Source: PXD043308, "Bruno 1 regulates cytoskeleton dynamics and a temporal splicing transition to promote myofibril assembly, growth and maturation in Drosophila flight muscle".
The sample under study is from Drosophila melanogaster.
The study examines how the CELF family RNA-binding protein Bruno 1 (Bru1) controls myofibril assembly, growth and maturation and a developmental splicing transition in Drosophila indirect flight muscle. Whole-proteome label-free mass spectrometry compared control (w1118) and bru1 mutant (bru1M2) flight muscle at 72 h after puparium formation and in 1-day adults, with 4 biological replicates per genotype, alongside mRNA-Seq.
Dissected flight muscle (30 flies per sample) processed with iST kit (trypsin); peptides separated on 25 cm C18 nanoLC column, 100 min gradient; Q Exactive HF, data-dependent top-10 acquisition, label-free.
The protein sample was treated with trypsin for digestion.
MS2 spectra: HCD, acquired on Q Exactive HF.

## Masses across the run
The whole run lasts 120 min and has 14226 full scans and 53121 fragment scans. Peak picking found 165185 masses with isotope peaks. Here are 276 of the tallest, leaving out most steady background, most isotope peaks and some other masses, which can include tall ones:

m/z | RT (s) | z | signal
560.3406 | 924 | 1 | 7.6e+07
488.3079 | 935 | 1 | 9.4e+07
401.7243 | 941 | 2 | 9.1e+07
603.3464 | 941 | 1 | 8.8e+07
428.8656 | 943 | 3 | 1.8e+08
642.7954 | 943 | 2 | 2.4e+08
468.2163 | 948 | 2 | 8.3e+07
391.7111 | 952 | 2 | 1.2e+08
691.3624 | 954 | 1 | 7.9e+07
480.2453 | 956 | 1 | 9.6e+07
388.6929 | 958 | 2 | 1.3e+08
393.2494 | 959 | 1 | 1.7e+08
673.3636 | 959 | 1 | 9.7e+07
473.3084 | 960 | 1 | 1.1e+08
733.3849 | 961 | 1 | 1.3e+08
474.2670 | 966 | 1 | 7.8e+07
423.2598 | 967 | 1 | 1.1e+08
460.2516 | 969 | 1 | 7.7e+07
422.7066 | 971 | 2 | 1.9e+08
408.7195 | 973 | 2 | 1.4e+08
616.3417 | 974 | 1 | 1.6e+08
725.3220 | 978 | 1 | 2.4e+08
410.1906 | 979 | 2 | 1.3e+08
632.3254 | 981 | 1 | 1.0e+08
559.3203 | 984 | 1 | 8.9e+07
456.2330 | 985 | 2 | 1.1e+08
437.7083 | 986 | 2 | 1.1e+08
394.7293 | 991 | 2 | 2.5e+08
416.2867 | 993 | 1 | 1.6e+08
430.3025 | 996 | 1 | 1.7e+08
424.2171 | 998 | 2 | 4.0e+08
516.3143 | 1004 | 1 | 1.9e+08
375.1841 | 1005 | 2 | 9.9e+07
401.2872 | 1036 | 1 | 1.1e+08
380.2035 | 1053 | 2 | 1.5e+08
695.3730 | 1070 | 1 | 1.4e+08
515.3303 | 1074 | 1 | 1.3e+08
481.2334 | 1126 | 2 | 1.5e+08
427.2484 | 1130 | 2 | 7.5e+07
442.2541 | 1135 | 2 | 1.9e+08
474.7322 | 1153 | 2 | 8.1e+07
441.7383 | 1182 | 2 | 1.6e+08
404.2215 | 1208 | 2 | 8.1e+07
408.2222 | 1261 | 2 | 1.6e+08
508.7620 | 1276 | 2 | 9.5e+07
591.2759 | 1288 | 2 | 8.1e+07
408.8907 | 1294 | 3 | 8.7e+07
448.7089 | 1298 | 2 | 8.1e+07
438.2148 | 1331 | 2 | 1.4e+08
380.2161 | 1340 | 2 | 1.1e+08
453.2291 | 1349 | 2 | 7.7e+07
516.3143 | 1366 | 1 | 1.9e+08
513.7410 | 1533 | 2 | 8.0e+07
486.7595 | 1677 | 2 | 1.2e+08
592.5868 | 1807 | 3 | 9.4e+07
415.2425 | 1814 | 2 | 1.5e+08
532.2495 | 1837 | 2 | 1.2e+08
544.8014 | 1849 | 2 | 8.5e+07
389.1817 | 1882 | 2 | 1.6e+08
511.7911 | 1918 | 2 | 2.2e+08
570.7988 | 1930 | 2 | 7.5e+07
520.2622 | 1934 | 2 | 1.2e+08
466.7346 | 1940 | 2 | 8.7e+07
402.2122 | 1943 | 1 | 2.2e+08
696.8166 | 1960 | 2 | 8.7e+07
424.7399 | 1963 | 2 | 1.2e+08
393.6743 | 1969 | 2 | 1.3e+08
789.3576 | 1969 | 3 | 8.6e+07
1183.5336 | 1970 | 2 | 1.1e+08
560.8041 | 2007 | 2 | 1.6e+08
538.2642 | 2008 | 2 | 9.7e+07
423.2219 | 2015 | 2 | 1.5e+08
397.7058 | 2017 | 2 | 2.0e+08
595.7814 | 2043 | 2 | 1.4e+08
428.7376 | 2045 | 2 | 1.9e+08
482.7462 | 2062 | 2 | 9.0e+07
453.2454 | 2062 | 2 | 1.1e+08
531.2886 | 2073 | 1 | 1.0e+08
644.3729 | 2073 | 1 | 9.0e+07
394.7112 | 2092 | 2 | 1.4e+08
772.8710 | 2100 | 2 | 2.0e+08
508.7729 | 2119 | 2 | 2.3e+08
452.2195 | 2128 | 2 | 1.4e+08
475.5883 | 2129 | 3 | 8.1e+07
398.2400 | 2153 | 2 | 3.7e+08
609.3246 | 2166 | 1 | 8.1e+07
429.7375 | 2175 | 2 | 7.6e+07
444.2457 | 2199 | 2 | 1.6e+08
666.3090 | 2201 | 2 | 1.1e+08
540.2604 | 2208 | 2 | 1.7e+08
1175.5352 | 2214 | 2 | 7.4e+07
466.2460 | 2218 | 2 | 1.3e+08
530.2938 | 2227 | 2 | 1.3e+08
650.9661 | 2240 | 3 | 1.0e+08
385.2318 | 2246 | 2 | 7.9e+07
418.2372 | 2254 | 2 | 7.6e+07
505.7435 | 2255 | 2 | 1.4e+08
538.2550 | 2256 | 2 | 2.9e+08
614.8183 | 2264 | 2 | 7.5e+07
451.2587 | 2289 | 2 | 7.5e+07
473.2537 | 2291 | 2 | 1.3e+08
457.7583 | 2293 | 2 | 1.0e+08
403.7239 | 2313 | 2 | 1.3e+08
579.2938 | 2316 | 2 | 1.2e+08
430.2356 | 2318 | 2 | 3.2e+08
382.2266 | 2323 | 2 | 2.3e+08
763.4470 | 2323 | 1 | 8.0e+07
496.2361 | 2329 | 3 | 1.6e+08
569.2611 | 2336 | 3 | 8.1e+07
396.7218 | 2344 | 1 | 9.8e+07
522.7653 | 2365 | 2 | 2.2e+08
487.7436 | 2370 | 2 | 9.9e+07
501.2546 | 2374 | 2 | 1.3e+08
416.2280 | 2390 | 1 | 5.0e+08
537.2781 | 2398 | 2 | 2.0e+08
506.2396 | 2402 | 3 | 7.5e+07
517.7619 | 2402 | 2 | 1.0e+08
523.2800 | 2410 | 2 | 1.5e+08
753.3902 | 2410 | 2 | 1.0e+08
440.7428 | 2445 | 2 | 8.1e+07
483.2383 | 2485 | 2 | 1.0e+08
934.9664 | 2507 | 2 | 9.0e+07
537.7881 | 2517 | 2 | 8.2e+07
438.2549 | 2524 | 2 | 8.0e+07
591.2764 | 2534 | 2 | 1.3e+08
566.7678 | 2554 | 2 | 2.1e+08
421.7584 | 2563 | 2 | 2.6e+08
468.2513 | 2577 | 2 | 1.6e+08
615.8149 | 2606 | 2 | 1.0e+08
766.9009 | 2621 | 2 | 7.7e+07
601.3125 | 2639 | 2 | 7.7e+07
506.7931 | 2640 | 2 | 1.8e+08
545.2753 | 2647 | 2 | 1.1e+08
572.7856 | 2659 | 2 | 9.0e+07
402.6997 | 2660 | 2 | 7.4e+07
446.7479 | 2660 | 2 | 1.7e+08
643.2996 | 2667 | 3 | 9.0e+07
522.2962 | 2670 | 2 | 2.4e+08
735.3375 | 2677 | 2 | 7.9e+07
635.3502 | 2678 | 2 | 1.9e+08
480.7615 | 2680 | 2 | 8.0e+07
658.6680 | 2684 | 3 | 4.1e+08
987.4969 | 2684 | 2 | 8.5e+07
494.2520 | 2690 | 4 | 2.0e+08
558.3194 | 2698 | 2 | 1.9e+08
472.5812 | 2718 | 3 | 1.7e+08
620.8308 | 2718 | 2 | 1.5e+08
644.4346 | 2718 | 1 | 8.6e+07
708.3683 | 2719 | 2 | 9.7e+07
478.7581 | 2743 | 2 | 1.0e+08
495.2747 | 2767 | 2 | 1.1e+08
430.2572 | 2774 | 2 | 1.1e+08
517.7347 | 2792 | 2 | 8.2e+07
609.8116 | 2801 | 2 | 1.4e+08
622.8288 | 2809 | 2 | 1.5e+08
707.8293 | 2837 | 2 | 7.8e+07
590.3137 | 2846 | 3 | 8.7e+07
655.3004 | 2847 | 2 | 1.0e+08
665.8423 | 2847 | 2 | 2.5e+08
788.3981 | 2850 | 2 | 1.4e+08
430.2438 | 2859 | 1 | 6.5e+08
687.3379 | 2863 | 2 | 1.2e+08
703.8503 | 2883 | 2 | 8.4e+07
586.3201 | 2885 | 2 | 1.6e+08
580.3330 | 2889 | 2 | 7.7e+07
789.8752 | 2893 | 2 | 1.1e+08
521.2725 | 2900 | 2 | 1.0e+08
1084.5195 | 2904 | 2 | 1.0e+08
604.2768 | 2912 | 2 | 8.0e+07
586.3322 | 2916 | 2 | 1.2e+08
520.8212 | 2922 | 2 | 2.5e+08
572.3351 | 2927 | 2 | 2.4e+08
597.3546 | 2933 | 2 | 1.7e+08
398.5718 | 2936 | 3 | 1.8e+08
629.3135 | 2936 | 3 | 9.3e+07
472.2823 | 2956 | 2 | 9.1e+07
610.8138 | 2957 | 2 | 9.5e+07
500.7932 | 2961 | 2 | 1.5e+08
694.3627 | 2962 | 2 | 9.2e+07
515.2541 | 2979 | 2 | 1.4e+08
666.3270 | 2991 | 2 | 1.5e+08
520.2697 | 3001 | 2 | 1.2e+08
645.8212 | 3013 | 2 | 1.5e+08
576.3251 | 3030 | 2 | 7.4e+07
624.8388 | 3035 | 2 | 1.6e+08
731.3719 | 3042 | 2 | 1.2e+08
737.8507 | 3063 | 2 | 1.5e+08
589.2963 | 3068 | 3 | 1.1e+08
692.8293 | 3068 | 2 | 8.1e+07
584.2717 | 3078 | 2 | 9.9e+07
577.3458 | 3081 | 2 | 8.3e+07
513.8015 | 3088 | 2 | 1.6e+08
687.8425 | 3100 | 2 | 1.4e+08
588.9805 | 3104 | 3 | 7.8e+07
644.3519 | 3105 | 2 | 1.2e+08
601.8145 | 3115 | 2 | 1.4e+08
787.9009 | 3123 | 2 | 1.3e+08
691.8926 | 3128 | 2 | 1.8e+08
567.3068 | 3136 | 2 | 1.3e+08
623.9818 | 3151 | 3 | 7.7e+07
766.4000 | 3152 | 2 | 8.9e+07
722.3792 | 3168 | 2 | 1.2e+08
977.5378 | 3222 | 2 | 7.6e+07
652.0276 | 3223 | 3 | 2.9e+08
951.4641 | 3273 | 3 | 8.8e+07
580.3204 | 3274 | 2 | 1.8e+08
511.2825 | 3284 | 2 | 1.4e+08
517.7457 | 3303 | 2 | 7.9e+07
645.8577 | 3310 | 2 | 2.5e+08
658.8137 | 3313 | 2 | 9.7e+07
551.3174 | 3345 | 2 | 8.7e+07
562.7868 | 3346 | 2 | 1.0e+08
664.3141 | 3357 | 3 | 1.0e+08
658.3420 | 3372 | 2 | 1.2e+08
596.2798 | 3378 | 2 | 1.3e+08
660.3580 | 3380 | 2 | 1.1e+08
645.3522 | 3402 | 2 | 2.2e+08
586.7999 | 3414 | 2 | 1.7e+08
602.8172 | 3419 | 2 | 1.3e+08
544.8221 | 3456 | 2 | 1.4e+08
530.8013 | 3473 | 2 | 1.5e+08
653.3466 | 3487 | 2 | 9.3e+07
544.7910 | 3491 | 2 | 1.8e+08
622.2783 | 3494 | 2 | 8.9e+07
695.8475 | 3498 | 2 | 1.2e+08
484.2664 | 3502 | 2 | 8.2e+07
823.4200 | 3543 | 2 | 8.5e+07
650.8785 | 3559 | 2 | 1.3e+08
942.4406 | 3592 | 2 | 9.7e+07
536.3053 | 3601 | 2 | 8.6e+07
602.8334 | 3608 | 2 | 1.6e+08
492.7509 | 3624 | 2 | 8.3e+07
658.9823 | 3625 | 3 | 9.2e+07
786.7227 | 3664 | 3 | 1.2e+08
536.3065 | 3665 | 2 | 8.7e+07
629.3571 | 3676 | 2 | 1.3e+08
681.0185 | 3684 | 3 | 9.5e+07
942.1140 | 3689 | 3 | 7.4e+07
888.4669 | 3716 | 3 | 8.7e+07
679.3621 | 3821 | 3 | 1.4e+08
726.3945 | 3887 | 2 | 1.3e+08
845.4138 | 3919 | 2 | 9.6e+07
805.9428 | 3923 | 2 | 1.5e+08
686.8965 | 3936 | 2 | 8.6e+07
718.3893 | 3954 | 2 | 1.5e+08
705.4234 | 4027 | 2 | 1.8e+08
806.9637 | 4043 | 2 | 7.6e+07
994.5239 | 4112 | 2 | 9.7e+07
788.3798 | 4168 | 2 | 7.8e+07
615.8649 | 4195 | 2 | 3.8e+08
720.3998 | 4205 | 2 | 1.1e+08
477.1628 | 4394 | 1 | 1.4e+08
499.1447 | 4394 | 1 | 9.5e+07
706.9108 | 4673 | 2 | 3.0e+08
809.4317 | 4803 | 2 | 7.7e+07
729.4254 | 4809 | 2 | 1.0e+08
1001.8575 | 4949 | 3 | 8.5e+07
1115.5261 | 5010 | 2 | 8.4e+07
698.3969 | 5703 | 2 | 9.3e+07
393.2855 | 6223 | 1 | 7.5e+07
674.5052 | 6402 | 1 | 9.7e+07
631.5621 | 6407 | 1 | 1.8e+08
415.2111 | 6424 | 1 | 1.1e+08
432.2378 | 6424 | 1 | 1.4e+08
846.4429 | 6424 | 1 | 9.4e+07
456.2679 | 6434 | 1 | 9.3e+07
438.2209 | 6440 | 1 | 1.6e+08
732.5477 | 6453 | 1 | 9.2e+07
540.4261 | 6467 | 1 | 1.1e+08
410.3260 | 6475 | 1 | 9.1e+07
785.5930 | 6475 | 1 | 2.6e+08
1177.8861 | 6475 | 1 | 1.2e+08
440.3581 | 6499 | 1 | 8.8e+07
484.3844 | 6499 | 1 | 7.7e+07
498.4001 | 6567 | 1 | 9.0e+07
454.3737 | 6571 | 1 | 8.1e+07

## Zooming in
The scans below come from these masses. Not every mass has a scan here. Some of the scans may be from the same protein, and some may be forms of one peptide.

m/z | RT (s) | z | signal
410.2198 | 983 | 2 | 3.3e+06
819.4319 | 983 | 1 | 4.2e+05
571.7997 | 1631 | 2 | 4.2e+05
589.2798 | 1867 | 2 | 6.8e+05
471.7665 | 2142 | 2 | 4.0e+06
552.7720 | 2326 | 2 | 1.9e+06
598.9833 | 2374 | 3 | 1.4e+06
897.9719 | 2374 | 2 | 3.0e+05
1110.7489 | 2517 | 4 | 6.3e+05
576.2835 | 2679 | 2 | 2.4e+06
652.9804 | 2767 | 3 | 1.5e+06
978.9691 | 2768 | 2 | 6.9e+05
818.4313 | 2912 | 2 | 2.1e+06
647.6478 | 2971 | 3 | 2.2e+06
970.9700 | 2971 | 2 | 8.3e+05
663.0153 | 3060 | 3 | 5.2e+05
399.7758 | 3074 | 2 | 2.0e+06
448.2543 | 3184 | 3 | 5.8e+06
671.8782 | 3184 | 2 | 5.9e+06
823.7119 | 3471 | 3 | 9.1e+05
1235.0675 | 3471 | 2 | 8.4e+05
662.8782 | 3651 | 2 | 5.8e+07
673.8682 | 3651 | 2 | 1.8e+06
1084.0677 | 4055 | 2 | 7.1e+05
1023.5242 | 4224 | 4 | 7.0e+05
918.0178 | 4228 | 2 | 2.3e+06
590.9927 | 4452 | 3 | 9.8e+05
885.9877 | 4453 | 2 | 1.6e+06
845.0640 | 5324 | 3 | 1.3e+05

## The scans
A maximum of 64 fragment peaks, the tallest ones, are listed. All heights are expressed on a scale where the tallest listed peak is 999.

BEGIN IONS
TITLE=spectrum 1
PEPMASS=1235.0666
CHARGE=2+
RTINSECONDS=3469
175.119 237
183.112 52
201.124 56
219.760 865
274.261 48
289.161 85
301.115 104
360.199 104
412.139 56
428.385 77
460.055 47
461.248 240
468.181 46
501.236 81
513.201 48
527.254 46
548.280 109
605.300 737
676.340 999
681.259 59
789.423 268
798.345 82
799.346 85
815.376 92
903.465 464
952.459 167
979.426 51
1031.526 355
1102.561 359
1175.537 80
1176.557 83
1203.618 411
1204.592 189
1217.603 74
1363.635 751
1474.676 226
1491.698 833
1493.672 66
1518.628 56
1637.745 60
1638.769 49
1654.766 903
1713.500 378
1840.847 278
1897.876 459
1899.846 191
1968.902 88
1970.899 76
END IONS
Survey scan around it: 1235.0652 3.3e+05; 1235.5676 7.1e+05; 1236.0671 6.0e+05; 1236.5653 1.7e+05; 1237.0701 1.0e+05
Possible sequences:
1. VTANDAGWYQC[+57.0215]TAQNIAGSTANR (high, 99%)
Source protein: Titin (sls, Q9I7U4)
Matched peaks:
- y1, 175.119
- b2-18, 183.112
- b2, 201.124
- y2, 289.161
- internal AND, 301.115
- y3, 360.199
- y4, 461.248
- b5, 501.236
- y5, 548.280
- y6, 605.300
- y7, 676.340
- y8, 789.423
- b8-17, 798.345
- b8, 815.376
- y9, 903.465
- y10, 1031.526
- y11, 1102.561
- y12, 1203.618
- y13, 1363.635
- y14-17, 1474.676
- y14, 1491.698
- y15-17, 1637.745
- y15, 1654.766
- y16, 1840.847
- y17, 1897.876
- y18, 1968.902

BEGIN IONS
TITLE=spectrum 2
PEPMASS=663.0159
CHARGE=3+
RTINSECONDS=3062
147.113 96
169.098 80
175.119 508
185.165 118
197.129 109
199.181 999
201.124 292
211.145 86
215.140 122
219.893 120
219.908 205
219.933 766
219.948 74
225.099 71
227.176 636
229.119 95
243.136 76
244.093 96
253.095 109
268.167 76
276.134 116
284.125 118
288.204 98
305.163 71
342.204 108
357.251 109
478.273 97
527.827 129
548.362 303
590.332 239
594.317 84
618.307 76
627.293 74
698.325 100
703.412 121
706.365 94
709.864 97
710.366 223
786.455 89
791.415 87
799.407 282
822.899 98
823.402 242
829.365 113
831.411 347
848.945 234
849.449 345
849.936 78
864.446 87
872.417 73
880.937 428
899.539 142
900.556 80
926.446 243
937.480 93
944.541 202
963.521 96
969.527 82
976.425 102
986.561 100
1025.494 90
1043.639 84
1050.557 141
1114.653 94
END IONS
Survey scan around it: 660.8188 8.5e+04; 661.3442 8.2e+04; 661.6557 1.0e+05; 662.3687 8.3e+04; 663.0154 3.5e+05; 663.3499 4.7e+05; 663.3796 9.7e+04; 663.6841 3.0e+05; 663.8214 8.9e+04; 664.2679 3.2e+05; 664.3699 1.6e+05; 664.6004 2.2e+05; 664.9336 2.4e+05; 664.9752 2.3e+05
Possible sequences:
1. ILVNESGSHSLM[+15.9949]ITNVTR (high, 99%)
Source protein: Titin (sls, Q9I7U4)
Matched peaks:
- y1, 175.119
- a2, 199.181
- b2, 227.176
- y5, 590.332
- y10^2+, 594.317
- y6, 703.412
- y13^2+, 709.864
- y7-64, 786.455
- y15-64^2+, 799.407
- y15-17^2+, 822.899
- y15^2+, 831.411
- y16-17^2+, 872.417
- y16^2+, 880.937
- y8-64, 899.539
- b9, 937.480
- y8, 963.521
- y9-64, 986.561
- y9, 1050.557

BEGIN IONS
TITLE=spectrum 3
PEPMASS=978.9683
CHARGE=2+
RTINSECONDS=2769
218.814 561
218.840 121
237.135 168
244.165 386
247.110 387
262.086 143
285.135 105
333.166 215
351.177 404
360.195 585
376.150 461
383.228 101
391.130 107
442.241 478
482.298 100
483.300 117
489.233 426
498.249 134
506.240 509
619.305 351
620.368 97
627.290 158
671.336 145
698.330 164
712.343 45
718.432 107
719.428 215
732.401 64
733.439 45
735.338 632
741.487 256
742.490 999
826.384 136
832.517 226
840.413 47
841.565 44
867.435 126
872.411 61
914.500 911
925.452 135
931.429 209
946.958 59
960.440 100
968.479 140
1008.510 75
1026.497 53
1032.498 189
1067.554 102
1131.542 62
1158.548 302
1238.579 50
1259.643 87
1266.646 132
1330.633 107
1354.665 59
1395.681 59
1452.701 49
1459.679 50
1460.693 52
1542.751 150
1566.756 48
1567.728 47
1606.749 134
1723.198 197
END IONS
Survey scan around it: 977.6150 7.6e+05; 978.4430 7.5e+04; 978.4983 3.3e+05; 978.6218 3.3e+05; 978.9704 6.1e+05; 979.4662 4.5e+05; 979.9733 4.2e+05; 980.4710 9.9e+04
Possible sequences:
1. NVHFEAQVTPVNDPSM[+15.9949]R (high, 99%)
Source protein: Titin (sls, Q9I7U4)
Matched peaks:
- b3-18, 333.166
- b3, 351.177
- y4-64, 442.241
- b4, 498.249
- y4, 506.240
- b5, 627.290
- b6, 698.330
- b7, 826.384
- y15-64^2+, 840.413
- y8-64, 867.435
- y15^2+, 872.411
- b8, 925.452
- y8, 931.429
- y9-64, 968.479
- b9, 1026.497
- y10-64, 1067.554
- y10, 1131.542
- y12-64, 1266.646
- y12, 1330.633
- y13-64, 1395.681
- y13, 1459.679
- y13 isotope, 1460.693
- y14-64, 1542.751
- y14, 1606.749

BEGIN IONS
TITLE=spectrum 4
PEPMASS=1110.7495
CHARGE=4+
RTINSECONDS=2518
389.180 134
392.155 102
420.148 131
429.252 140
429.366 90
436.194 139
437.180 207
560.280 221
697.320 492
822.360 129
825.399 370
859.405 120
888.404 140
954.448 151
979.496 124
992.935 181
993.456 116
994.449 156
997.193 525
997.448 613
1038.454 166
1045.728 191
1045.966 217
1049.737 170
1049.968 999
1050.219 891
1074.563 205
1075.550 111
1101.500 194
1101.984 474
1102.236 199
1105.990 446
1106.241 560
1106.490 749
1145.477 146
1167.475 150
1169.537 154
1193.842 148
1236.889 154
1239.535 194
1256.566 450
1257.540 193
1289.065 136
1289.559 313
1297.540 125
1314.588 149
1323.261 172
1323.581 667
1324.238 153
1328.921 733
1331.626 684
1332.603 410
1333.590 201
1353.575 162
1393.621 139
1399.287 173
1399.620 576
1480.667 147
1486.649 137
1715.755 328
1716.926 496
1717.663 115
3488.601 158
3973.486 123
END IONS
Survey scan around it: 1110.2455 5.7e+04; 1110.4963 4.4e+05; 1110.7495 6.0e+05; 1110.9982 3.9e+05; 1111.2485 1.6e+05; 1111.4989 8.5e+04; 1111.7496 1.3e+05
Possible sequences:
1. QNPNPYQQQNQQHQQVQQFSSQEYSHSSQEQHQEQR at M+2 (medium, 80%)
Source protein: Titin (sls, Q9I7U4), if the peptide is right
Matched peaks:
- internal PYQ, 389.180
- b4-18, 436.194
- b4-17, 437.180
- y4, 560.280
- y11^2+, 697.320
- y13^2+, 822.360
- y6, 825.399
- y7, 954.448
- precursor-17^4+, 1105.990
- precursor-17^4+ isotope, 1106.241
- precursor-17^4+ 2nd isotope, 1106.490
- y9, 1169.537
- y20^2+, 1239.535
- y10, 1256.566
- y21^2+, 1289.065
- y21^2+ isotope, 1289.559
- b11-17, 1323.581
- y32^3+, 1328.921
- b22^2+, 1333.590
- y11, 1393.621
- y34^3+, 1399.287
- y34^3+ isotope, 1399.620
- y12, 1480.667
- b14-18, 1715.755

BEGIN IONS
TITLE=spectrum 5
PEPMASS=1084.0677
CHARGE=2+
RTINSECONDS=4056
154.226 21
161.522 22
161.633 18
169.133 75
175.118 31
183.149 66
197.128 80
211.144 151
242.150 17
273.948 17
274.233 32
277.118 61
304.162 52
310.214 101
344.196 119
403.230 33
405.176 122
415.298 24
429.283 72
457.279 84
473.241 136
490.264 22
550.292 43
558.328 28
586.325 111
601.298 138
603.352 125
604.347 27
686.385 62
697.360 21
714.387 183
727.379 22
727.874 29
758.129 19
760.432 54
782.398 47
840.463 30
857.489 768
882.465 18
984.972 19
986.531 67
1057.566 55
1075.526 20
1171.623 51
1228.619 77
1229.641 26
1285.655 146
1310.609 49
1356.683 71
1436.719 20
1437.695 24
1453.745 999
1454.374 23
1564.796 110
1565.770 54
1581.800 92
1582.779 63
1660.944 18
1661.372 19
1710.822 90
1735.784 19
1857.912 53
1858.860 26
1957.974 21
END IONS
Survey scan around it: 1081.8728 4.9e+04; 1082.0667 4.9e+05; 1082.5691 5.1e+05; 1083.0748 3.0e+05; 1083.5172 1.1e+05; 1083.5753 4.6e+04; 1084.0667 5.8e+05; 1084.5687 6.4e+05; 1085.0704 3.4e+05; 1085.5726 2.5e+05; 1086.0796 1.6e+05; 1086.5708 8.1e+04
Possible sequences:
1. LPVFEQPAGGNAEPPLFVER (high, 99%)
Source protein: a variant or close relative of Titin (sls, Q9I7U4)
Matched peaks:
- internal PV-28, 169.133
- y1, 175.118
- a2, 183.149
- internal PV, 197.128
- b2, 211.144
- internal FE, 277.118
- y2, 304.162
- b3, 310.214
- internal PVF, 344.196
- y3, 403.230
- internal FEQ, 405.176
- a4, 429.283
- b4, 457.279
- internal PVFE, 473.241
- y4, 550.292
- a5, 558.328
- b5, 586.325
- internal PVFEQ, 601.298
- a6, 686.385
- b6-17, 697.360
- b6, 714.387
- y14^2+, 727.379
- y14^2+ isotope, 727.874
- y6, 760.432
- y15-18^2+, 782.398
- y7-17, 840.463
- y7, 857.489
- b8, 882.465
- y8, 986.531
- y9, 1057.566
- y10, 1171.623
- y11, 1228.619
- y12, 1285.655
- y13, 1356.683
- y14-17, 1436.719
- y14, 1453.745
- y15-17, 1564.796
- y15, 1581.800
- y16, 1710.822
- y17, 1857.912

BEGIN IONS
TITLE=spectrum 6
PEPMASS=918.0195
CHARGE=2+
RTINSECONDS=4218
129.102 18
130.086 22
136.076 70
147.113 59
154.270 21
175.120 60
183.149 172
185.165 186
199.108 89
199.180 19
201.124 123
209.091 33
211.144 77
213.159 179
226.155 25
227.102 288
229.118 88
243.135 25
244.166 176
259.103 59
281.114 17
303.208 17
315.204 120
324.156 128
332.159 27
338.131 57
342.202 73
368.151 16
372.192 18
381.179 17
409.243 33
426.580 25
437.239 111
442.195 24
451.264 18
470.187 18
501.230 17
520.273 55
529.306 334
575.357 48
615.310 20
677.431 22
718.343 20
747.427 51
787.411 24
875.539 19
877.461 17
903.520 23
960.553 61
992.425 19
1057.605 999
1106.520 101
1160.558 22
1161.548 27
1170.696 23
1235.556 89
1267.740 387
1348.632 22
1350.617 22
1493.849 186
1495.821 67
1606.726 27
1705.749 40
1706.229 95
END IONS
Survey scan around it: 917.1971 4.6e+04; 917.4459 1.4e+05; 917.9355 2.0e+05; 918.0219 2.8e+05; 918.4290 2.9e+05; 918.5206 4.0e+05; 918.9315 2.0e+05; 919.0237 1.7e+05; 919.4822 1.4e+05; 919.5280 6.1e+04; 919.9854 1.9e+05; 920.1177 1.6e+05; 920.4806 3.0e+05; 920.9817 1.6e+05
Possible sequences:
1. VIEPEPIPGPEIIYLR (high, 99%)
Source protein: Titin (sls, Q9I7U4)
Matched peaks:
- Y immonium, 136.076
- y1, 175.120
- internal PI-28, 183.149
- a2, 185.165
- internal EP-28, 199.108
- internal EP-18, 209.091
- internal PI, 211.144
- b2, 213.159
- internal EP, 227.102
- internal IE, 243.135
- internal PEP, 324.156
- b3, 342.202
- internal PGPE, 381.179
- internal PEPI, 437.239
- y3, 451.264
- y9^2+, 529.306
- y5, 677.431
- y13^2+, 747.427
- y7, 903.520
- y8, 960.553
- y9, 1057.605
- y10, 1170.696
- y11, 1267.740
- y13, 1493.849

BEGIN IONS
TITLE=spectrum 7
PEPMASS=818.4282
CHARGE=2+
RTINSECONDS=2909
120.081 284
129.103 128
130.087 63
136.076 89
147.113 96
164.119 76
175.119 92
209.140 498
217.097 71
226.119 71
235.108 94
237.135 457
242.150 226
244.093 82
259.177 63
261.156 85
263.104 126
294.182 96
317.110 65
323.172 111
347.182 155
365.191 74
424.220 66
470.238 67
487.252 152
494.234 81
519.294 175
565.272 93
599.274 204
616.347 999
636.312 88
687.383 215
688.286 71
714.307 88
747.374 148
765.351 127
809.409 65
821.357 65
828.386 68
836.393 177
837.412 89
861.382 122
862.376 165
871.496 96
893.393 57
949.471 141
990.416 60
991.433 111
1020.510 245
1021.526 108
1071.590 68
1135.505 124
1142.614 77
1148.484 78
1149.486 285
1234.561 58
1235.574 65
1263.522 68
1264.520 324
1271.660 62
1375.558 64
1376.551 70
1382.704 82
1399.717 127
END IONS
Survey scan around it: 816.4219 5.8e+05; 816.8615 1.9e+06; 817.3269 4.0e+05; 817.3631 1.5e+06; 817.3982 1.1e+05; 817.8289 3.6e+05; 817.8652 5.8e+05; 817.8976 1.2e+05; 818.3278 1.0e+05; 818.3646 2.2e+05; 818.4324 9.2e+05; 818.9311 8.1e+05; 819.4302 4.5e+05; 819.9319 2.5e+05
Possible sequences:
1. HVQEAAEAIAPPQFK (high, 99%)
Source protein: Titin (sls, Q9I7U4)
Matched peaks:
- F immonium, 120.081
- y1-18, 129.103
- y1-17, 130.087
- y1, 147.113
- a2, 209.140
- internal PQ, 226.119
- b2, 237.135
- y2, 294.182
- internal PPQ, 323.172
- b3-18, 347.182
- b3, 365.191
- internal PPQF, 470.238
- b4, 494.234
- y4, 519.294
- b5, 565.272
- y5, 616.347
- b6, 636.312
- y6, 687.383
- b7, 765.351
- b8, 836.393
- y8, 871.496
- b9, 949.471
- b10, 1020.510
- y10, 1071.590
- y11, 1142.614
- y12, 1271.660
- y13-17, 1382.704
- y13, 1399.717
Likely interfering peptide: GALQDGTEFDSSYSR/2 at m/z 816.86, with y1 175.119, b3 242.150, y5 599.274, y6 714.307, y8 990.416, y10 1148.484

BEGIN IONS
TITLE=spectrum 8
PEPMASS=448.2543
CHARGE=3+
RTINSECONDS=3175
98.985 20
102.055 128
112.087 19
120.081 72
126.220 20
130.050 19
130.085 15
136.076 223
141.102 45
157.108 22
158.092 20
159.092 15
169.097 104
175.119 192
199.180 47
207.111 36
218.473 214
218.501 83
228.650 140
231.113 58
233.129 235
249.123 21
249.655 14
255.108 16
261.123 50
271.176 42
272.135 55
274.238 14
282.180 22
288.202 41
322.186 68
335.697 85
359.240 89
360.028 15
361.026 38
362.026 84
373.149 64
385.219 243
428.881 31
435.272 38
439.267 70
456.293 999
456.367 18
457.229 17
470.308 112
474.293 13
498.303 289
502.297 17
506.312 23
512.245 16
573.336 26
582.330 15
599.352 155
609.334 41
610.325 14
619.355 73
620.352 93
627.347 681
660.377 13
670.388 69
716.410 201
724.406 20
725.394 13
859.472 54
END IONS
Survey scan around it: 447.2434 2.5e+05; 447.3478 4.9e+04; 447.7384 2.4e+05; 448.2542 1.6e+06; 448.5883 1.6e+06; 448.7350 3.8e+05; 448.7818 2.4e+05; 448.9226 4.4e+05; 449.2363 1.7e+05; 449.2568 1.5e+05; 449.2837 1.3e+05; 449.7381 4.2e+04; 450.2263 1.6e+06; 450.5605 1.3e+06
Possible sequences:
1. RDLLEPYPALR (high, 99%)
Source protein: Glutathione S-transferase S1 (GstS1, P41043)
Matched peaks:
- E immonium, 102.055
- R-17 immonium, 112.087
- Y immonium, 136.076
- internal PA-28, 141.102
- y1-18, 157.108
- y1-17, 158.092
- internal PA, 169.097
- y1, 175.119
- y4^2+, 228.650
- internal PY-28, 233.129
- b4^2+, 249.655
- b2-17, 255.108
- internal PY, 261.123
- y2-17, 271.176
- b2, 272.135
- internal PAL, 282.180
- y2, 288.202
- y3, 359.240
- b3, 385.219
- y4-17, 439.267
- y4, 456.293
- a4, 470.308
- b4, 498.303
- a5, 599.352
- b5-18, 609.334
- b5-17, 610.325
- y5, 619.355
- b5, 627.347
- y6, 716.410
- b6, 724.406

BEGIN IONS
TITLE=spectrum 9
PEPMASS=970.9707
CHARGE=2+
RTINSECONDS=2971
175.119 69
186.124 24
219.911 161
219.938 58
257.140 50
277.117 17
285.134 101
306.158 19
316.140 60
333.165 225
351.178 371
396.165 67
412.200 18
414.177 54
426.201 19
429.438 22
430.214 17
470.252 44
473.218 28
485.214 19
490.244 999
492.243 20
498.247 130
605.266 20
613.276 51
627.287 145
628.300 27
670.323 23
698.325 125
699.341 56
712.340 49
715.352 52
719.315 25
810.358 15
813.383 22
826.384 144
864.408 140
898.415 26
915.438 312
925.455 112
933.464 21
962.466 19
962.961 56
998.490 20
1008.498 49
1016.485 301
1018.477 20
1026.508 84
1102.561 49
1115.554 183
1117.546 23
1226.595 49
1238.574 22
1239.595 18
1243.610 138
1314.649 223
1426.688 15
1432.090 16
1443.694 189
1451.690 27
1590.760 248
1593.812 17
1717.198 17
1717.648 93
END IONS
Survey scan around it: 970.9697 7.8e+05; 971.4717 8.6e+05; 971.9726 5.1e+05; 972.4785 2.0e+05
Against scan 3, this peptide measures about 16.00 Da lighter. Recurring here: scan 3's b3, b4, b5, b6, b7, b8 and b9. Moved by the same mass: scan 3's y4 to 490.244, y8 to 915.438, y10 to 1115.554, y12 to 1314.649, y13 to 1443.694.
Possible sequences:
1. NVHFEAQVTPVNDPSMR (high, 99%)
Source protein: Titin (sls, Q9I7U4)
Matched peaks:
- y1, 175.119
- a2, 186.124
- internal HF-28, 257.140
- internal FE, 277.117
- internal HF, 285.134
- y2, 306.158
- b3-18, 333.165
- b3, 351.178
- internal HFE-18, 396.165
- internal HFE, 414.177
- internal PVND, 426.201
- a4, 470.252
- y4-17, 473.218
- internal HFEA, 485.214
- y4, 490.244
- b4, 498.247
- y5, 605.266
- b5, 627.287
- b6, 698.325
- y6, 719.315
- b7, 826.384
- y15^2+, 864.408
- y8-17, 898.415
- y8, 915.438
- b8, 925.455
- b9-18, 1008.498
- y9, 1016.485
- b9, 1026.508
- y10, 1115.554
- y11-17, 1226.595
- y11, 1243.610
- y12, 1314.649
- y13, 1443.694
- b13, 1451.690
- y14, 1590.760

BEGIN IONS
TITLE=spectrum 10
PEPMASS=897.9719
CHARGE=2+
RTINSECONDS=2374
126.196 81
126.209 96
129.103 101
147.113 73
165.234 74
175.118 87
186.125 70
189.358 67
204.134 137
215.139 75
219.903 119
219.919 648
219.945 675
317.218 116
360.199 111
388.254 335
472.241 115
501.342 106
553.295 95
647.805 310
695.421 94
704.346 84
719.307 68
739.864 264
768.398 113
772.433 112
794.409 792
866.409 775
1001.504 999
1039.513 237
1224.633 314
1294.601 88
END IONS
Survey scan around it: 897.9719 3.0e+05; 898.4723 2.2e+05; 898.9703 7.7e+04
Possible sequences:
1. LEQTVK[+57.0215]DNDGHLALGK (medium, 75%)
Source protein: Glutathione S-transferase S1 (GstS1, P41043), if the peptide is right
Matched peaks:
- y1-18, 129.103
- y1, 147.113
- y2-18, 186.125
- y2, 204.134
- a2, 215.139
- y3, 317.218
- y4, 388.254
- b4, 472.241
- y5, 501.342
- b5-18, 553.295
- b11^2+, 647.805
- y7, 695.421
- b12^2+, 704.346
- b13^2+, 739.864
- y14-17^2+, 768.398
- y10, 1039.513
- y11, 1224.633
- b11, 1294.601

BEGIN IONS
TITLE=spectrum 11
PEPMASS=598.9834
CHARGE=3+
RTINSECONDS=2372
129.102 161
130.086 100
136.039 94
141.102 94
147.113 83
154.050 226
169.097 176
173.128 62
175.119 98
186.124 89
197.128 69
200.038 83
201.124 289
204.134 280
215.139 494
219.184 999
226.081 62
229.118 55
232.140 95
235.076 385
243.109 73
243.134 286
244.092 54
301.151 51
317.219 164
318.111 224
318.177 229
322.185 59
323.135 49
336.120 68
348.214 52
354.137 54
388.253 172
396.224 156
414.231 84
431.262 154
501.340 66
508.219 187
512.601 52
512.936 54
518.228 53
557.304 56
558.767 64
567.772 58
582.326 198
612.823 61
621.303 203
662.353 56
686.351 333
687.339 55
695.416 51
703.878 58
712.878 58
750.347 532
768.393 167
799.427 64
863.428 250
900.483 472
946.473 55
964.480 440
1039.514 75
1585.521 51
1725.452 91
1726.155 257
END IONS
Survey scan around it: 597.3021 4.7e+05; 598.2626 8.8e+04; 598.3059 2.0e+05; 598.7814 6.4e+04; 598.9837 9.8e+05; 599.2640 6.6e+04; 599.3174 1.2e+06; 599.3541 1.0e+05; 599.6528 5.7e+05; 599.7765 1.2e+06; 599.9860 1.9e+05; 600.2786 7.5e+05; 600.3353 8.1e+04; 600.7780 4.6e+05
Possible sequences:
1. LEQTVK[+57.0215]DNDGHLALGK (medium, 75%)
Source protein: Glutathione S-transferase S1 (GstS1, P41043), if the peptide is right
Matched peaks:
- y1-18, 129.102
- y1-17, 130.086
- y1, 147.113
- y2-18, 186.124
- y2, 204.134
- a2, 215.139
- b2, 243.134
- y3, 317.219
- internal HLA, 322.185
- y7^2+, 348.214
- y4, 388.253
- y5, 501.340
- y11^2+, 612.823
- y12^2+, 662.353
- y7, 695.416
- y13-18^2+, 703.878
- y13^2+, 712.878
- y14-17^2+, 768.393
- y10, 1039.514

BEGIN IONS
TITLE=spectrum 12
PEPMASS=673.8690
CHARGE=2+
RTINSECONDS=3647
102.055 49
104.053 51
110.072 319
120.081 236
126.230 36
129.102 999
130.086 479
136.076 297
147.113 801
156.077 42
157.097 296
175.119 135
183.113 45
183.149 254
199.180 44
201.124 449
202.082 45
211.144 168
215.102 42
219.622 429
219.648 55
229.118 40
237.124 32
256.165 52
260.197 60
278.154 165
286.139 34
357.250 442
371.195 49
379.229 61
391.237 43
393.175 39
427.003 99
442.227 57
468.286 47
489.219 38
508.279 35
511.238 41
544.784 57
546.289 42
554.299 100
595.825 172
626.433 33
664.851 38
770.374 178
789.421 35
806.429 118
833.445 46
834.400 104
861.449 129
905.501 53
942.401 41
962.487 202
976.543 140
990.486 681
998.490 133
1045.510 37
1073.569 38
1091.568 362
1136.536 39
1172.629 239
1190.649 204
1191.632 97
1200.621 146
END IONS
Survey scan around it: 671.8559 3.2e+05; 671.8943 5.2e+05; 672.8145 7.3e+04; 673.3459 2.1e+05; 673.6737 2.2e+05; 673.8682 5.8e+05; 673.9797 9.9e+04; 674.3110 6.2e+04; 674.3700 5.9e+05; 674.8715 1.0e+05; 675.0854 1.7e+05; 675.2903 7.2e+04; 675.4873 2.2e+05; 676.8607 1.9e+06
Possible sequences:
1. GVVDAVNALEPIK + a sodium ion in place of a proton (+21.982 Da) (site open) (fairly high, 90%)
Source protein: Glutathione S-transferase S1 (GstS1, P41043)
Matched peaks:
- a2, 129.102
- y1-17, 130.086
- y1, 147.113
- b2, 157.097
- internal PI-28, 183.149
- internal PI, 211.144
- internal VD, 215.102
- b3, 256.165
- y2, 260.197
- internal VDA, 286.139
- y3, 357.250
- b4, 371.195
- b5, 442.227
- y4, 508.279
- y10^2+, 546.289
- y11^2+, 595.825
- y8, 905.501
- a10, 962.487
- y9, 976.543
- b10, 990.486
- y10-18, 1073.569
- y10, 1091.568
- y11-18, 1172.629
- y11, 1190.649
- b12, 1200.621

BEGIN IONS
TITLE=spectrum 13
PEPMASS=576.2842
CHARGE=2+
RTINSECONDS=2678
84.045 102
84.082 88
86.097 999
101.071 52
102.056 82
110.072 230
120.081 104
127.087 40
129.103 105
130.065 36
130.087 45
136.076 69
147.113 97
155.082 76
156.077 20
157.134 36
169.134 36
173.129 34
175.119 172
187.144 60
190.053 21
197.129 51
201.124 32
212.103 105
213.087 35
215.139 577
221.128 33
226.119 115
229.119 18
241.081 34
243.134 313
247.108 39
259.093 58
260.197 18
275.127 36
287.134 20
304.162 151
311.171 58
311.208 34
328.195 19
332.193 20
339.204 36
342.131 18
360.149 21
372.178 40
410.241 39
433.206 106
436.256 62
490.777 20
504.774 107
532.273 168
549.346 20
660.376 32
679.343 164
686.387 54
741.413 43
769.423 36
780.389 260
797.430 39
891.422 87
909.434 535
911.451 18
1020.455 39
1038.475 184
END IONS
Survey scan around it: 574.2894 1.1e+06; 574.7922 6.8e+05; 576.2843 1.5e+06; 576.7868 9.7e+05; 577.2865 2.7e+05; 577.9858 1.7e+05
Possible sequences:
1. IEETFVEER (high, 99%)
Source protein: a variant or close relative of Titin (sls, Q9I7U4)
Matched peaks:
- E-18 immonium, 84.045
- L/I immonium, 86.097
- E immonium, 102.056
- F immonium, 120.081
- y1, 175.119
- internal VE-28, 201.124
- a2, 215.139
- internal VE, 229.119
- internal EE-18, 241.081
- b2, 243.134
- internal EE, 259.093
- y2-17, 287.134
- y2, 304.162
- b3, 372.178
- y3, 433.206
- y4, 532.273
- y5, 679.343
- y6, 780.389
- y7-18, 891.422
- y7, 909.434
- y8, 1038.475

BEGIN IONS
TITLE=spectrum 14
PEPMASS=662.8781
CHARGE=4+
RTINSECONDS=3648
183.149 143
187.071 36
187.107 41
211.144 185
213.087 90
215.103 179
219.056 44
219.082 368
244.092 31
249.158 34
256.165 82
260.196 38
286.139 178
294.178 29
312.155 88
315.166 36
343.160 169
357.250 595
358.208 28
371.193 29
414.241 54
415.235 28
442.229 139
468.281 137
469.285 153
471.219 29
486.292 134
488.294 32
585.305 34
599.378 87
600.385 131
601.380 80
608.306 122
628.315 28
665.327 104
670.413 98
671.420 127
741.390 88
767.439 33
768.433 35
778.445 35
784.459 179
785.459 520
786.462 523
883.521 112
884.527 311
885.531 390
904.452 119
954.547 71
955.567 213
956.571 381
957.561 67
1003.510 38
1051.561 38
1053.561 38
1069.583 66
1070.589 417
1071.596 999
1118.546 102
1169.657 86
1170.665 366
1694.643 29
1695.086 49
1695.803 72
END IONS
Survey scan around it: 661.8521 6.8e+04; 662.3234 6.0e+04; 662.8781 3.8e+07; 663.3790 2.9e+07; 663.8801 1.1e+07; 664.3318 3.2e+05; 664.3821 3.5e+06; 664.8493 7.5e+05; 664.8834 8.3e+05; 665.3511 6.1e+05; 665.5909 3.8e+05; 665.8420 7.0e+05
Possible sequences:
1. RDLLEPYPALRGVVDAVNALEPIK (fairly high, 90%)
Source protein: Glutathione S-transferase S1 (GstS1, P41043)
Matched peaks:
- y2, 260.196
- y3, 357.250
- y4-18, 468.281
- y4, 486.292
- y5, 599.378
- y6, 670.413
- y7-17, 767.439
- y7, 784.459
- y8, 883.521
- y9, 954.547
- y10-18, 1051.561
- y10, 1069.583

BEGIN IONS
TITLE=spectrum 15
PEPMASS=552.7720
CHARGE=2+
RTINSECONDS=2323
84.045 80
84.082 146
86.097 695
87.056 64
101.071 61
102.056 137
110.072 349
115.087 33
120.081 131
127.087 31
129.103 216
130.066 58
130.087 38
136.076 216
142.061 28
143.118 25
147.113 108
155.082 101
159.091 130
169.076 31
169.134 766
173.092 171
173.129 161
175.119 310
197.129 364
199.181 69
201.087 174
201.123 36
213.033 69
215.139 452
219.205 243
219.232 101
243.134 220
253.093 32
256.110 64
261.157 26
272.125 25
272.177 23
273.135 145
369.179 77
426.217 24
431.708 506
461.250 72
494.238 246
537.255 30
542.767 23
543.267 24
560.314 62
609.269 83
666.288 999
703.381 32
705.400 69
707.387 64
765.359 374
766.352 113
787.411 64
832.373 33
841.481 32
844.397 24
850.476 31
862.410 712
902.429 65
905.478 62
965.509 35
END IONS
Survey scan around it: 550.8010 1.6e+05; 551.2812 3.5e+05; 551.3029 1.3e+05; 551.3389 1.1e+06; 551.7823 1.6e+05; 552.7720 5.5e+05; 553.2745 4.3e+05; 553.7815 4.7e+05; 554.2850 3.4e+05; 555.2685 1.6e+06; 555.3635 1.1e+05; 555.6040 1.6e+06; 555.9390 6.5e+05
Possible sequences:
1. LEPVGDSTMR (high, 99%)
Source protein: Titin (sls, Q9I7U4)
Matched peaks:
- E-18 immonium, 84.045
- L/I immonium, 86.097
- E immonium, 102.056
- internal PV-28, 169.134
- y1, 175.119
- internal PV, 197.129
- a2, 215.139
- b2, 243.134
- internal VGD, 272.125
- internal PVGD, 369.179
- y8^2+, 431.708
- y4, 494.238
- y5, 609.269
- y6, 666.288
- y7, 765.359
- y8-18, 844.397
- y8, 862.410

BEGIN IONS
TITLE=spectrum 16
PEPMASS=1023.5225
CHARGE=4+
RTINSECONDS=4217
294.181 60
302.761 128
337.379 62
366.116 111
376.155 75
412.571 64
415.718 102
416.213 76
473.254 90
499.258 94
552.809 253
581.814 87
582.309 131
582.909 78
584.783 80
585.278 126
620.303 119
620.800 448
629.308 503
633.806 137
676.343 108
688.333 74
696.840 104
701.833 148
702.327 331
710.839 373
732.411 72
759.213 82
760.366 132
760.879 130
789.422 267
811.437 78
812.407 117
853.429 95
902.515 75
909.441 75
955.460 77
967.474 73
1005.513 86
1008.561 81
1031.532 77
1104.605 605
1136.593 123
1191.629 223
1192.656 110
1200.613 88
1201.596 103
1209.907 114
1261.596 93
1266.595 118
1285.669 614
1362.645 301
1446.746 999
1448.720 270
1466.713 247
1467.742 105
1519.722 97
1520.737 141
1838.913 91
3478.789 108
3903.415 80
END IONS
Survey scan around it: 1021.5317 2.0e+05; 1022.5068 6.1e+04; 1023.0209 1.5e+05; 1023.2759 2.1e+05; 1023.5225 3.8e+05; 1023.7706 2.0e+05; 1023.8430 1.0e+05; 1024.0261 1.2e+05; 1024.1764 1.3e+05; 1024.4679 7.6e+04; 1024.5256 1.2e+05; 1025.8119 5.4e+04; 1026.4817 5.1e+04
Possible sequences:
1. QVQQHHGGSIGGAYVPPSLTHVYAQGDISPPVFEQIFK at M+2 (low, 60%)
Source protein: Titin (sls, Q9I7U4), if the peptide is right
Matched peaks:
- y2, 294.181
- y9^2+, 552.809
- b12-18^2+, 584.783
- b12-17^2+, 585.278
- b13-18^2+, 620.303
- b13-17^2+, 620.800
- b13^2+, 629.308
- b14-18^2+, 701.833
- b14-17^2+, 702.327
- b14^2+, 710.839
- b15^2+, 760.366
- y6, 811.437
- y9, 1104.605
- y20-17^2+, 1136.593
- y10, 1191.629
- y23^2+, 1285.669
- b15, 1519.722
- b15 isotope, 1520.737
- y16, 1838.913

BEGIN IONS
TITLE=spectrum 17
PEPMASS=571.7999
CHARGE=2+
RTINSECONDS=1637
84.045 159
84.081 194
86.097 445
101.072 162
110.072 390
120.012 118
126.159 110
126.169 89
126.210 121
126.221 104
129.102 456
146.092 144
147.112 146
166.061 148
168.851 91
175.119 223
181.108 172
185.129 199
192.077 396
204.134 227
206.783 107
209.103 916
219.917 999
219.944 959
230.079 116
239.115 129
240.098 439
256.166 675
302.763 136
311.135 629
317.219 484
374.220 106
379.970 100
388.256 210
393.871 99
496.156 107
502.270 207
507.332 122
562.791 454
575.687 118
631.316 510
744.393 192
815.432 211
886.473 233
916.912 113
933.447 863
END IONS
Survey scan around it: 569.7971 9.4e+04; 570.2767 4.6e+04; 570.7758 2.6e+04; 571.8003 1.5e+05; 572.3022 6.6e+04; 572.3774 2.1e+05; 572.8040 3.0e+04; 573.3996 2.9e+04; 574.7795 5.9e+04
Possible sequences:
1. QQAAIEQAQR (high, 99%)
Source protein: a variant or close relative of Titin (sls, Q9I7U4)
Matched peaks:
- E-18 immonium, 84.045
- L/I immonium, 86.097
- a1, 101.072
- y1, 175.119
- b2-18, 239.115
- b2-17, 240.098
- internal AAI, 256.166
- b3-17, 311.135
- y3, 374.220
- y4, 502.270
- precursor-18^2+, 562.791
- y5, 631.316
- y6, 744.393
- y7, 815.432
- y8, 886.473

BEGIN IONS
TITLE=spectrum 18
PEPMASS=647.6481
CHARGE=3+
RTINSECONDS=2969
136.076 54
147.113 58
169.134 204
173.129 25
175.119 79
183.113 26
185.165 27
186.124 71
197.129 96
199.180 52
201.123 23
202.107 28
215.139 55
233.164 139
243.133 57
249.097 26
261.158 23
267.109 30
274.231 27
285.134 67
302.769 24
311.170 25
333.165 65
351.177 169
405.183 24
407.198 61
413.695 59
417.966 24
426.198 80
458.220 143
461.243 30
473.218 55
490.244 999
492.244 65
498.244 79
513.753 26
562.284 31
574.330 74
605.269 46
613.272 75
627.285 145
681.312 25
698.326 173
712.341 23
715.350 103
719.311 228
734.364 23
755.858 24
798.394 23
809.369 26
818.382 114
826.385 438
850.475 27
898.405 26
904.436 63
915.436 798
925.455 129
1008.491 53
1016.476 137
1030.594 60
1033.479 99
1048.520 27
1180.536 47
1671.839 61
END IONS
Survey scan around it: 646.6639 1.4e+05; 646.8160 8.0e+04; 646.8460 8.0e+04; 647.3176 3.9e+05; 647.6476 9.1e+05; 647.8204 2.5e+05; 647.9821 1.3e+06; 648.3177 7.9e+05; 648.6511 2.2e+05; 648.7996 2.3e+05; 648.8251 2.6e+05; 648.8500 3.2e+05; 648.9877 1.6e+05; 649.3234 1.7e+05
The same neutral mass as scan 9, in a different charge state and at about the same time. Shared peaks include scan 9's b7, b8, y1, y4, y5, y6, y8 and y9.
Possible sequences:
1. NVHFEAQVTPVNDPSMR (high, 99%)
Source protein: Titin (sls, Q9I7U4)
Matched peaks:
- internal PV-28, 169.134
- internal VT-28, 173.129
- y1, 175.119
- internal VT-18, 183.113
- a2, 186.124
- internal PV, 197.129
- internal VT, 201.123
- internal HF, 285.134
- internal PVN, 311.170
- b3-18, 333.165
- b3, 351.177
- b7-17^2+, 405.183
- b7^2+, 413.695
- internal PVND, 426.198
- y8^2+, 458.220
- y4-17, 473.218
- y4, 490.244
- b4, 498.244
- b9^2+, 513.753
- b10^2+, 562.284
- y5, 605.269
- b5, 627.285
- b6, 698.326
- y6, 719.311
- a7, 798.394
- b7-17, 809.369
- y7, 818.382
- b7, 826.385
- y8-17, 898.405
- y8, 915.436
- b8, 925.455
- b9-18, 1008.491
- y9, 1016.476

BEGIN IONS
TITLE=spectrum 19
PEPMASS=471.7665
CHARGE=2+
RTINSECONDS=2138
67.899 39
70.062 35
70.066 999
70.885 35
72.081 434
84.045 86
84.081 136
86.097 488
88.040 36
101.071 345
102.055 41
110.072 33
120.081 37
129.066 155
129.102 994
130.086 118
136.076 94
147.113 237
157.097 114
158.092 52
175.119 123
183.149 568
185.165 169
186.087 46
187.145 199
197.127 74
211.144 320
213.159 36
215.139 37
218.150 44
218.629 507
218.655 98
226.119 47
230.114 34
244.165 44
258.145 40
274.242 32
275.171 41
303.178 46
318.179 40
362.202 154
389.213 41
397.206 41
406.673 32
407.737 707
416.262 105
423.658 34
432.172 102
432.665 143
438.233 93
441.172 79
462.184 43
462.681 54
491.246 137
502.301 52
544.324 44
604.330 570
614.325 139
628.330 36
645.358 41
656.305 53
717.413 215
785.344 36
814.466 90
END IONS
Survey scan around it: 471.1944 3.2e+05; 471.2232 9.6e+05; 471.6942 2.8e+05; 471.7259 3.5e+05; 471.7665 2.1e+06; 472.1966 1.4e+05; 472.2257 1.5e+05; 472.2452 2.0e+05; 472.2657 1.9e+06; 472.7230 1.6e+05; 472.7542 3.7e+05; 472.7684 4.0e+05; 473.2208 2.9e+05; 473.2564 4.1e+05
Possible sequences:
1. GAPLLESQK (high, 99%)
Source protein: Titin (sls, Q9I7U4)
Matched peaks:
- P immonium, 70.066
- E-18 immonium, 84.045
- K-17 immonium, 84.081
- L/I immonium, 86.097
- a2, 101.071
- E immonium, 102.055
- b2, 129.066
- y1-18, 129.102
- y1-17, 130.086
- y1, 147.113
- internal PL-28, 183.149
- internal PL, 211.144
- b3, 226.119
- y2-17, 258.145
- y2, 275.171
- y3, 362.202
- y7^2+, 407.737
- y4, 491.246
- y5, 604.330
- y6, 717.413
- y7, 814.466

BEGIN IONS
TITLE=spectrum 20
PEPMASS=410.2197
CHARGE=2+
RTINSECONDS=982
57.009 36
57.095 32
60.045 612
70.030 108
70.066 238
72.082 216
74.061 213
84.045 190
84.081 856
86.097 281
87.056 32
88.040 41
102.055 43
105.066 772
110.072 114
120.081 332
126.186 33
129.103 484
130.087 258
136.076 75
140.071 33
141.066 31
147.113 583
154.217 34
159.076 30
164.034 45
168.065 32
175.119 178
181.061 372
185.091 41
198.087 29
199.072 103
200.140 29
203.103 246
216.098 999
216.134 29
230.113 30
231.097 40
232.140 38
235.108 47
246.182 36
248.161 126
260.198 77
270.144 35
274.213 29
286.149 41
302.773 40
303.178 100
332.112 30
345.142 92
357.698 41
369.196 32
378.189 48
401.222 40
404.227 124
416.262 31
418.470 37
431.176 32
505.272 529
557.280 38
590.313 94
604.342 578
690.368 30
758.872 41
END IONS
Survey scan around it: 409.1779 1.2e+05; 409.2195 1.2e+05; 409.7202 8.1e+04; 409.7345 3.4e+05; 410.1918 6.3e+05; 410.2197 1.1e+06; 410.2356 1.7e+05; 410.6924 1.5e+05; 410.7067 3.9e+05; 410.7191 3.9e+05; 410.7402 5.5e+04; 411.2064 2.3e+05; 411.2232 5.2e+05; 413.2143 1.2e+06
Possible sequences:
1. SQVTTQR (high, 99%)
Source protein: Titin (sls, Q9I7U4)
Matched peaks:
- a1, 60.045
- V immonium, 72.082
- T immonium, 74.061
- Q-17 immonium, 84.045
- y1, 175.119
- b2-18, 198.087
- b2-17, 199.072
- b2, 216.098
- y2-17, 286.149
- y2, 303.178
- y6-18^2+, 357.698
- y3, 404.227
- y4, 505.272
- y5, 604.342

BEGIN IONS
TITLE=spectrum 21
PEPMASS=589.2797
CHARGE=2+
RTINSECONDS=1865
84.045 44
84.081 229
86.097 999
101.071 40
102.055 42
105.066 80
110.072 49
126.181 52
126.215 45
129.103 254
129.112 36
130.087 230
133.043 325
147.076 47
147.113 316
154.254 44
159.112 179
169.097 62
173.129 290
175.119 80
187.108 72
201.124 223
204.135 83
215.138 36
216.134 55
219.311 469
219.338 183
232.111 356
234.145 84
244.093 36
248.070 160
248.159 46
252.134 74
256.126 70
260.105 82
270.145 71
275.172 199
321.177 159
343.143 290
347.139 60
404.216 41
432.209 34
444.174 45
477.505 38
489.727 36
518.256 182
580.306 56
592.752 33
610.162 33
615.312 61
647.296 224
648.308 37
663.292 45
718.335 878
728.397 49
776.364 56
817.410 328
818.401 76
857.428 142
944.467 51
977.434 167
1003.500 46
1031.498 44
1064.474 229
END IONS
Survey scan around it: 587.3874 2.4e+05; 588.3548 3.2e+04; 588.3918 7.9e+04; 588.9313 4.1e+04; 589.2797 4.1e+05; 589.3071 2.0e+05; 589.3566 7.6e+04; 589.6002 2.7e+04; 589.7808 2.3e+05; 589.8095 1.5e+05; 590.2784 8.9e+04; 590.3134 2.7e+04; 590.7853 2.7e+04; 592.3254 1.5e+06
Possible sequences:
1. ISC[+57.0215]VAENEAGK (high, 99%)
Source protein: a variant or close relative of Titin (sls, Q9I7U4)
Matched peaks:
- E-18 immonium, 84.045
- K-17 immonium, 84.081
- L/I immonium, 86.097
- E immonium, 102.055
- y1-18, 129.103
- y1-17, 130.087
- C(cam) immonium, 133.043
- y1, 147.113
- a2, 173.129
- y2-17, 187.108
- b2, 201.124
- y2, 204.135
- internal C[+57.0215]V-28, 232.111
- internal EN, 244.093
- internal SC[+57.0215], 248.070
- internal C[+57.0215]V, 260.105
- y3, 275.172
- b3-18, 343.143
- internal SC[+57.0215]V, 347.139
- y4, 404.216
- internal AENE, 444.174
- y5, 518.256
- y6, 647.296
- y7, 718.335
- y8, 817.410
- y9, 977.434
- y10, 1064.474

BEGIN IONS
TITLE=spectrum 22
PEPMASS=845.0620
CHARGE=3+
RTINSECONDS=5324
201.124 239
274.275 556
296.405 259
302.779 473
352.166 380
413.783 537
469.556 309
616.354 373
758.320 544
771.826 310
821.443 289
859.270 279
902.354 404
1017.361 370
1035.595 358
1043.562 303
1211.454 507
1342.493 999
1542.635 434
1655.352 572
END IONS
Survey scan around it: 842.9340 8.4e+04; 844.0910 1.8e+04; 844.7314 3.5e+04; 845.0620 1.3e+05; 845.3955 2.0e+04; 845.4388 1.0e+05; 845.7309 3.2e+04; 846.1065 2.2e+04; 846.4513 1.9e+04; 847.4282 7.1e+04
Possible sequences:
1. FGFIALDLLSIMGHDSGEYMC[+57.0215]R at M+1 (fairly high, 90%)
Source protein: Titin (sls, Q9I7U4)
Matched peaks:
- b3, 352.166
- y7, 902.354
- y8, 1017.361
- y10, 1211.454
- y11, 1342.493
- y13, 1542.635

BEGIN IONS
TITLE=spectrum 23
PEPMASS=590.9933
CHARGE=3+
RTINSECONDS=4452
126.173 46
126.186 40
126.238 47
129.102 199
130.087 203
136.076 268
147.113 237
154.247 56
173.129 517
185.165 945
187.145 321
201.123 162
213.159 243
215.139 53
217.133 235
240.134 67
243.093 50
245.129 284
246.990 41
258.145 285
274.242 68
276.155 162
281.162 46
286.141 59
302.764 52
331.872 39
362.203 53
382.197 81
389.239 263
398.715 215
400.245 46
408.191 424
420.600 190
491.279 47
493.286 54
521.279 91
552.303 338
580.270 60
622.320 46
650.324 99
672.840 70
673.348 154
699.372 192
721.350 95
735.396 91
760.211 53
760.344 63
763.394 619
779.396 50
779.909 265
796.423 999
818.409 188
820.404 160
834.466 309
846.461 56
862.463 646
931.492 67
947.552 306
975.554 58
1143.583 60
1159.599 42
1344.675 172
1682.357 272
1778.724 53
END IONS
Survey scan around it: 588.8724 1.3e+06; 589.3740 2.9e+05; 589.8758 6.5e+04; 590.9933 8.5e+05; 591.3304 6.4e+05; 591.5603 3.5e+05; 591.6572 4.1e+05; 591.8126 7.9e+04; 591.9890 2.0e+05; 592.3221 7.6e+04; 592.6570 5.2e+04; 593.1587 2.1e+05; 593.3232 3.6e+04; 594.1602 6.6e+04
Possible sequences:
1. LVTLNAEVIPFYLEK and a sodium ion in place of a proton (+21.982 Da), position not fixed by the fragments (fairly high, 90%)
Source protein: Glutathione S-transferase S1 (GstS1, P41043)
Matched peaks:
- y1-18, 129.102
- y1-17, 130.087
- Y immonium, 136.076
- y1, 147.113
- internal VT-28, 173.129
- a2, 185.165
- internal TL-28, 187.145
- internal VT, 201.123
- b2, 213.159
- internal TL, 215.139
- internal PF-28, 217.133
- internal PF, 245.129
- y2-18, 258.145
- y2, 276.155
- y3, 389.239
- y6^2+, 398.715
- internal PFY, 408.191
- internal IPFY, 521.279
- y4, 552.303
- y11^2+, 672.840
- y5, 699.372
- a7, 735.396
- b7, 763.394
- y6-17, 779.396
- y13^2+, 779.909
- y6, 796.423
- a8, 834.466
- b8, 862.463
- a9, 947.552
- b9, 975.554
- y9, 1159.599
- y11, 1344.675

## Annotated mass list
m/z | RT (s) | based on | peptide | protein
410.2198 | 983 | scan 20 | SQVTTQR | sls
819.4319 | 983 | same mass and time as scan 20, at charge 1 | SQVTTQR | sls
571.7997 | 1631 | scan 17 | QQAAIEQAQR | a variant or close relative of sls
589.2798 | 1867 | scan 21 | ISC[+57.0215]VAENEAGK | a variant or close relative of sls
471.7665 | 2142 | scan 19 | GAPLLESQK | sls
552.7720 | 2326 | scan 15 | LEPVGDSTMR | sls
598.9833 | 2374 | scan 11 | LEQTVK[+57.0215]DNDGHLALGK (uncertain) | GstS1, if the peptide is right
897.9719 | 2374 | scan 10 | LEQTVK[+57.0215]DNDGHLALGK (uncertain) | GstS1, if the peptide is right
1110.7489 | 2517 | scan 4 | QNPNPYQQQNQQHQQVQQFSSQEYSHSSQEQHQEQR at M+2 (uncertain) | sls, if the peptide is right
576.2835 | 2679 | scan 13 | IEETFVEER | a variant or close relative of sls
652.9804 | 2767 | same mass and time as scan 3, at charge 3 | NVHFEAQVTPVNDPSM[+15.9949]R | sls
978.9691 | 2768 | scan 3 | NVHFEAQVTPVNDPSM[+15.9949]R | sls
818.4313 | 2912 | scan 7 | HVQEAAEAIAPPQFK | sls
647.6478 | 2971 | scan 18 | NVHFEAQVTPVNDPSMR | sls
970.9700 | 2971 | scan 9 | NVHFEAQVTPVNDPSMR | sls
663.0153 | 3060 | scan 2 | ILVNESGSHSLM[+15.9949]ITNVTR | sls
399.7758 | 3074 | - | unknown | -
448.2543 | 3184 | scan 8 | RDLLEPYPALR | GstS1
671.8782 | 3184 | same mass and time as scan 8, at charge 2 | RDLLEPYPALR | GstS1
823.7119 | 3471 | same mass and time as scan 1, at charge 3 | VTANDAGWYQC[+57.0215]TAQNIAGSTANR | sls
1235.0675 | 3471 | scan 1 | VTANDAGWYQC[+57.0215]TAQNIAGSTANR | sls
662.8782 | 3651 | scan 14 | RDLLEPYPALRGVVDAVNALEPIK | GstS1
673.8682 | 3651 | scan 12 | GVVDAVNALEPIK + a sodium ion in place of a proton (+21.982 Da) (site open) | GstS1
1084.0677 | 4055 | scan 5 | LPVFEQPAGGNAEPPLFVER | a variant or close relative of sls
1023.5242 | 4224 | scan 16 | QVQQHHGGSIGGAYVPPSLTHVYAQGDISPPVFEQIFK at M+2 (uncertain) | sls, if the peptide is right
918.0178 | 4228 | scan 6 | VIEPEPIPGPEIIYLR | sls
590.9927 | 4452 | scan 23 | LVTLNAEVIPFYLEK, carrying a sodium ion in place of a proton (+21.982 Da) at an undetermined site | GstS1
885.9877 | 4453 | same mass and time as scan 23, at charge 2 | LVTLNAEVIPFYLEK + a sodium ion in place of a proton (+21.982 Da) (site open) | GstS1
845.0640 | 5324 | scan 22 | FGFIALDLLSIMGHDSGEYMC[+57.0215]R at M+1 | sls

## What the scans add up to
- Scans 1, 2, 3, 5, 6, 7, 9, 13, 15, 17, 18, 19, 20, 21 and 22: 13 peptides of Titin (sls, Q9I7U4) or of its close relatives. Scans 4 and 16 may belong here too.
- Scans 8, 12, 14 and 23: 4 peptides of Glutathione S-transferase S1 (GstS1, P41043). These scans cover residues 164-178 and 215-238 of its 249 residues. Scans 10 and 11 may belong here too.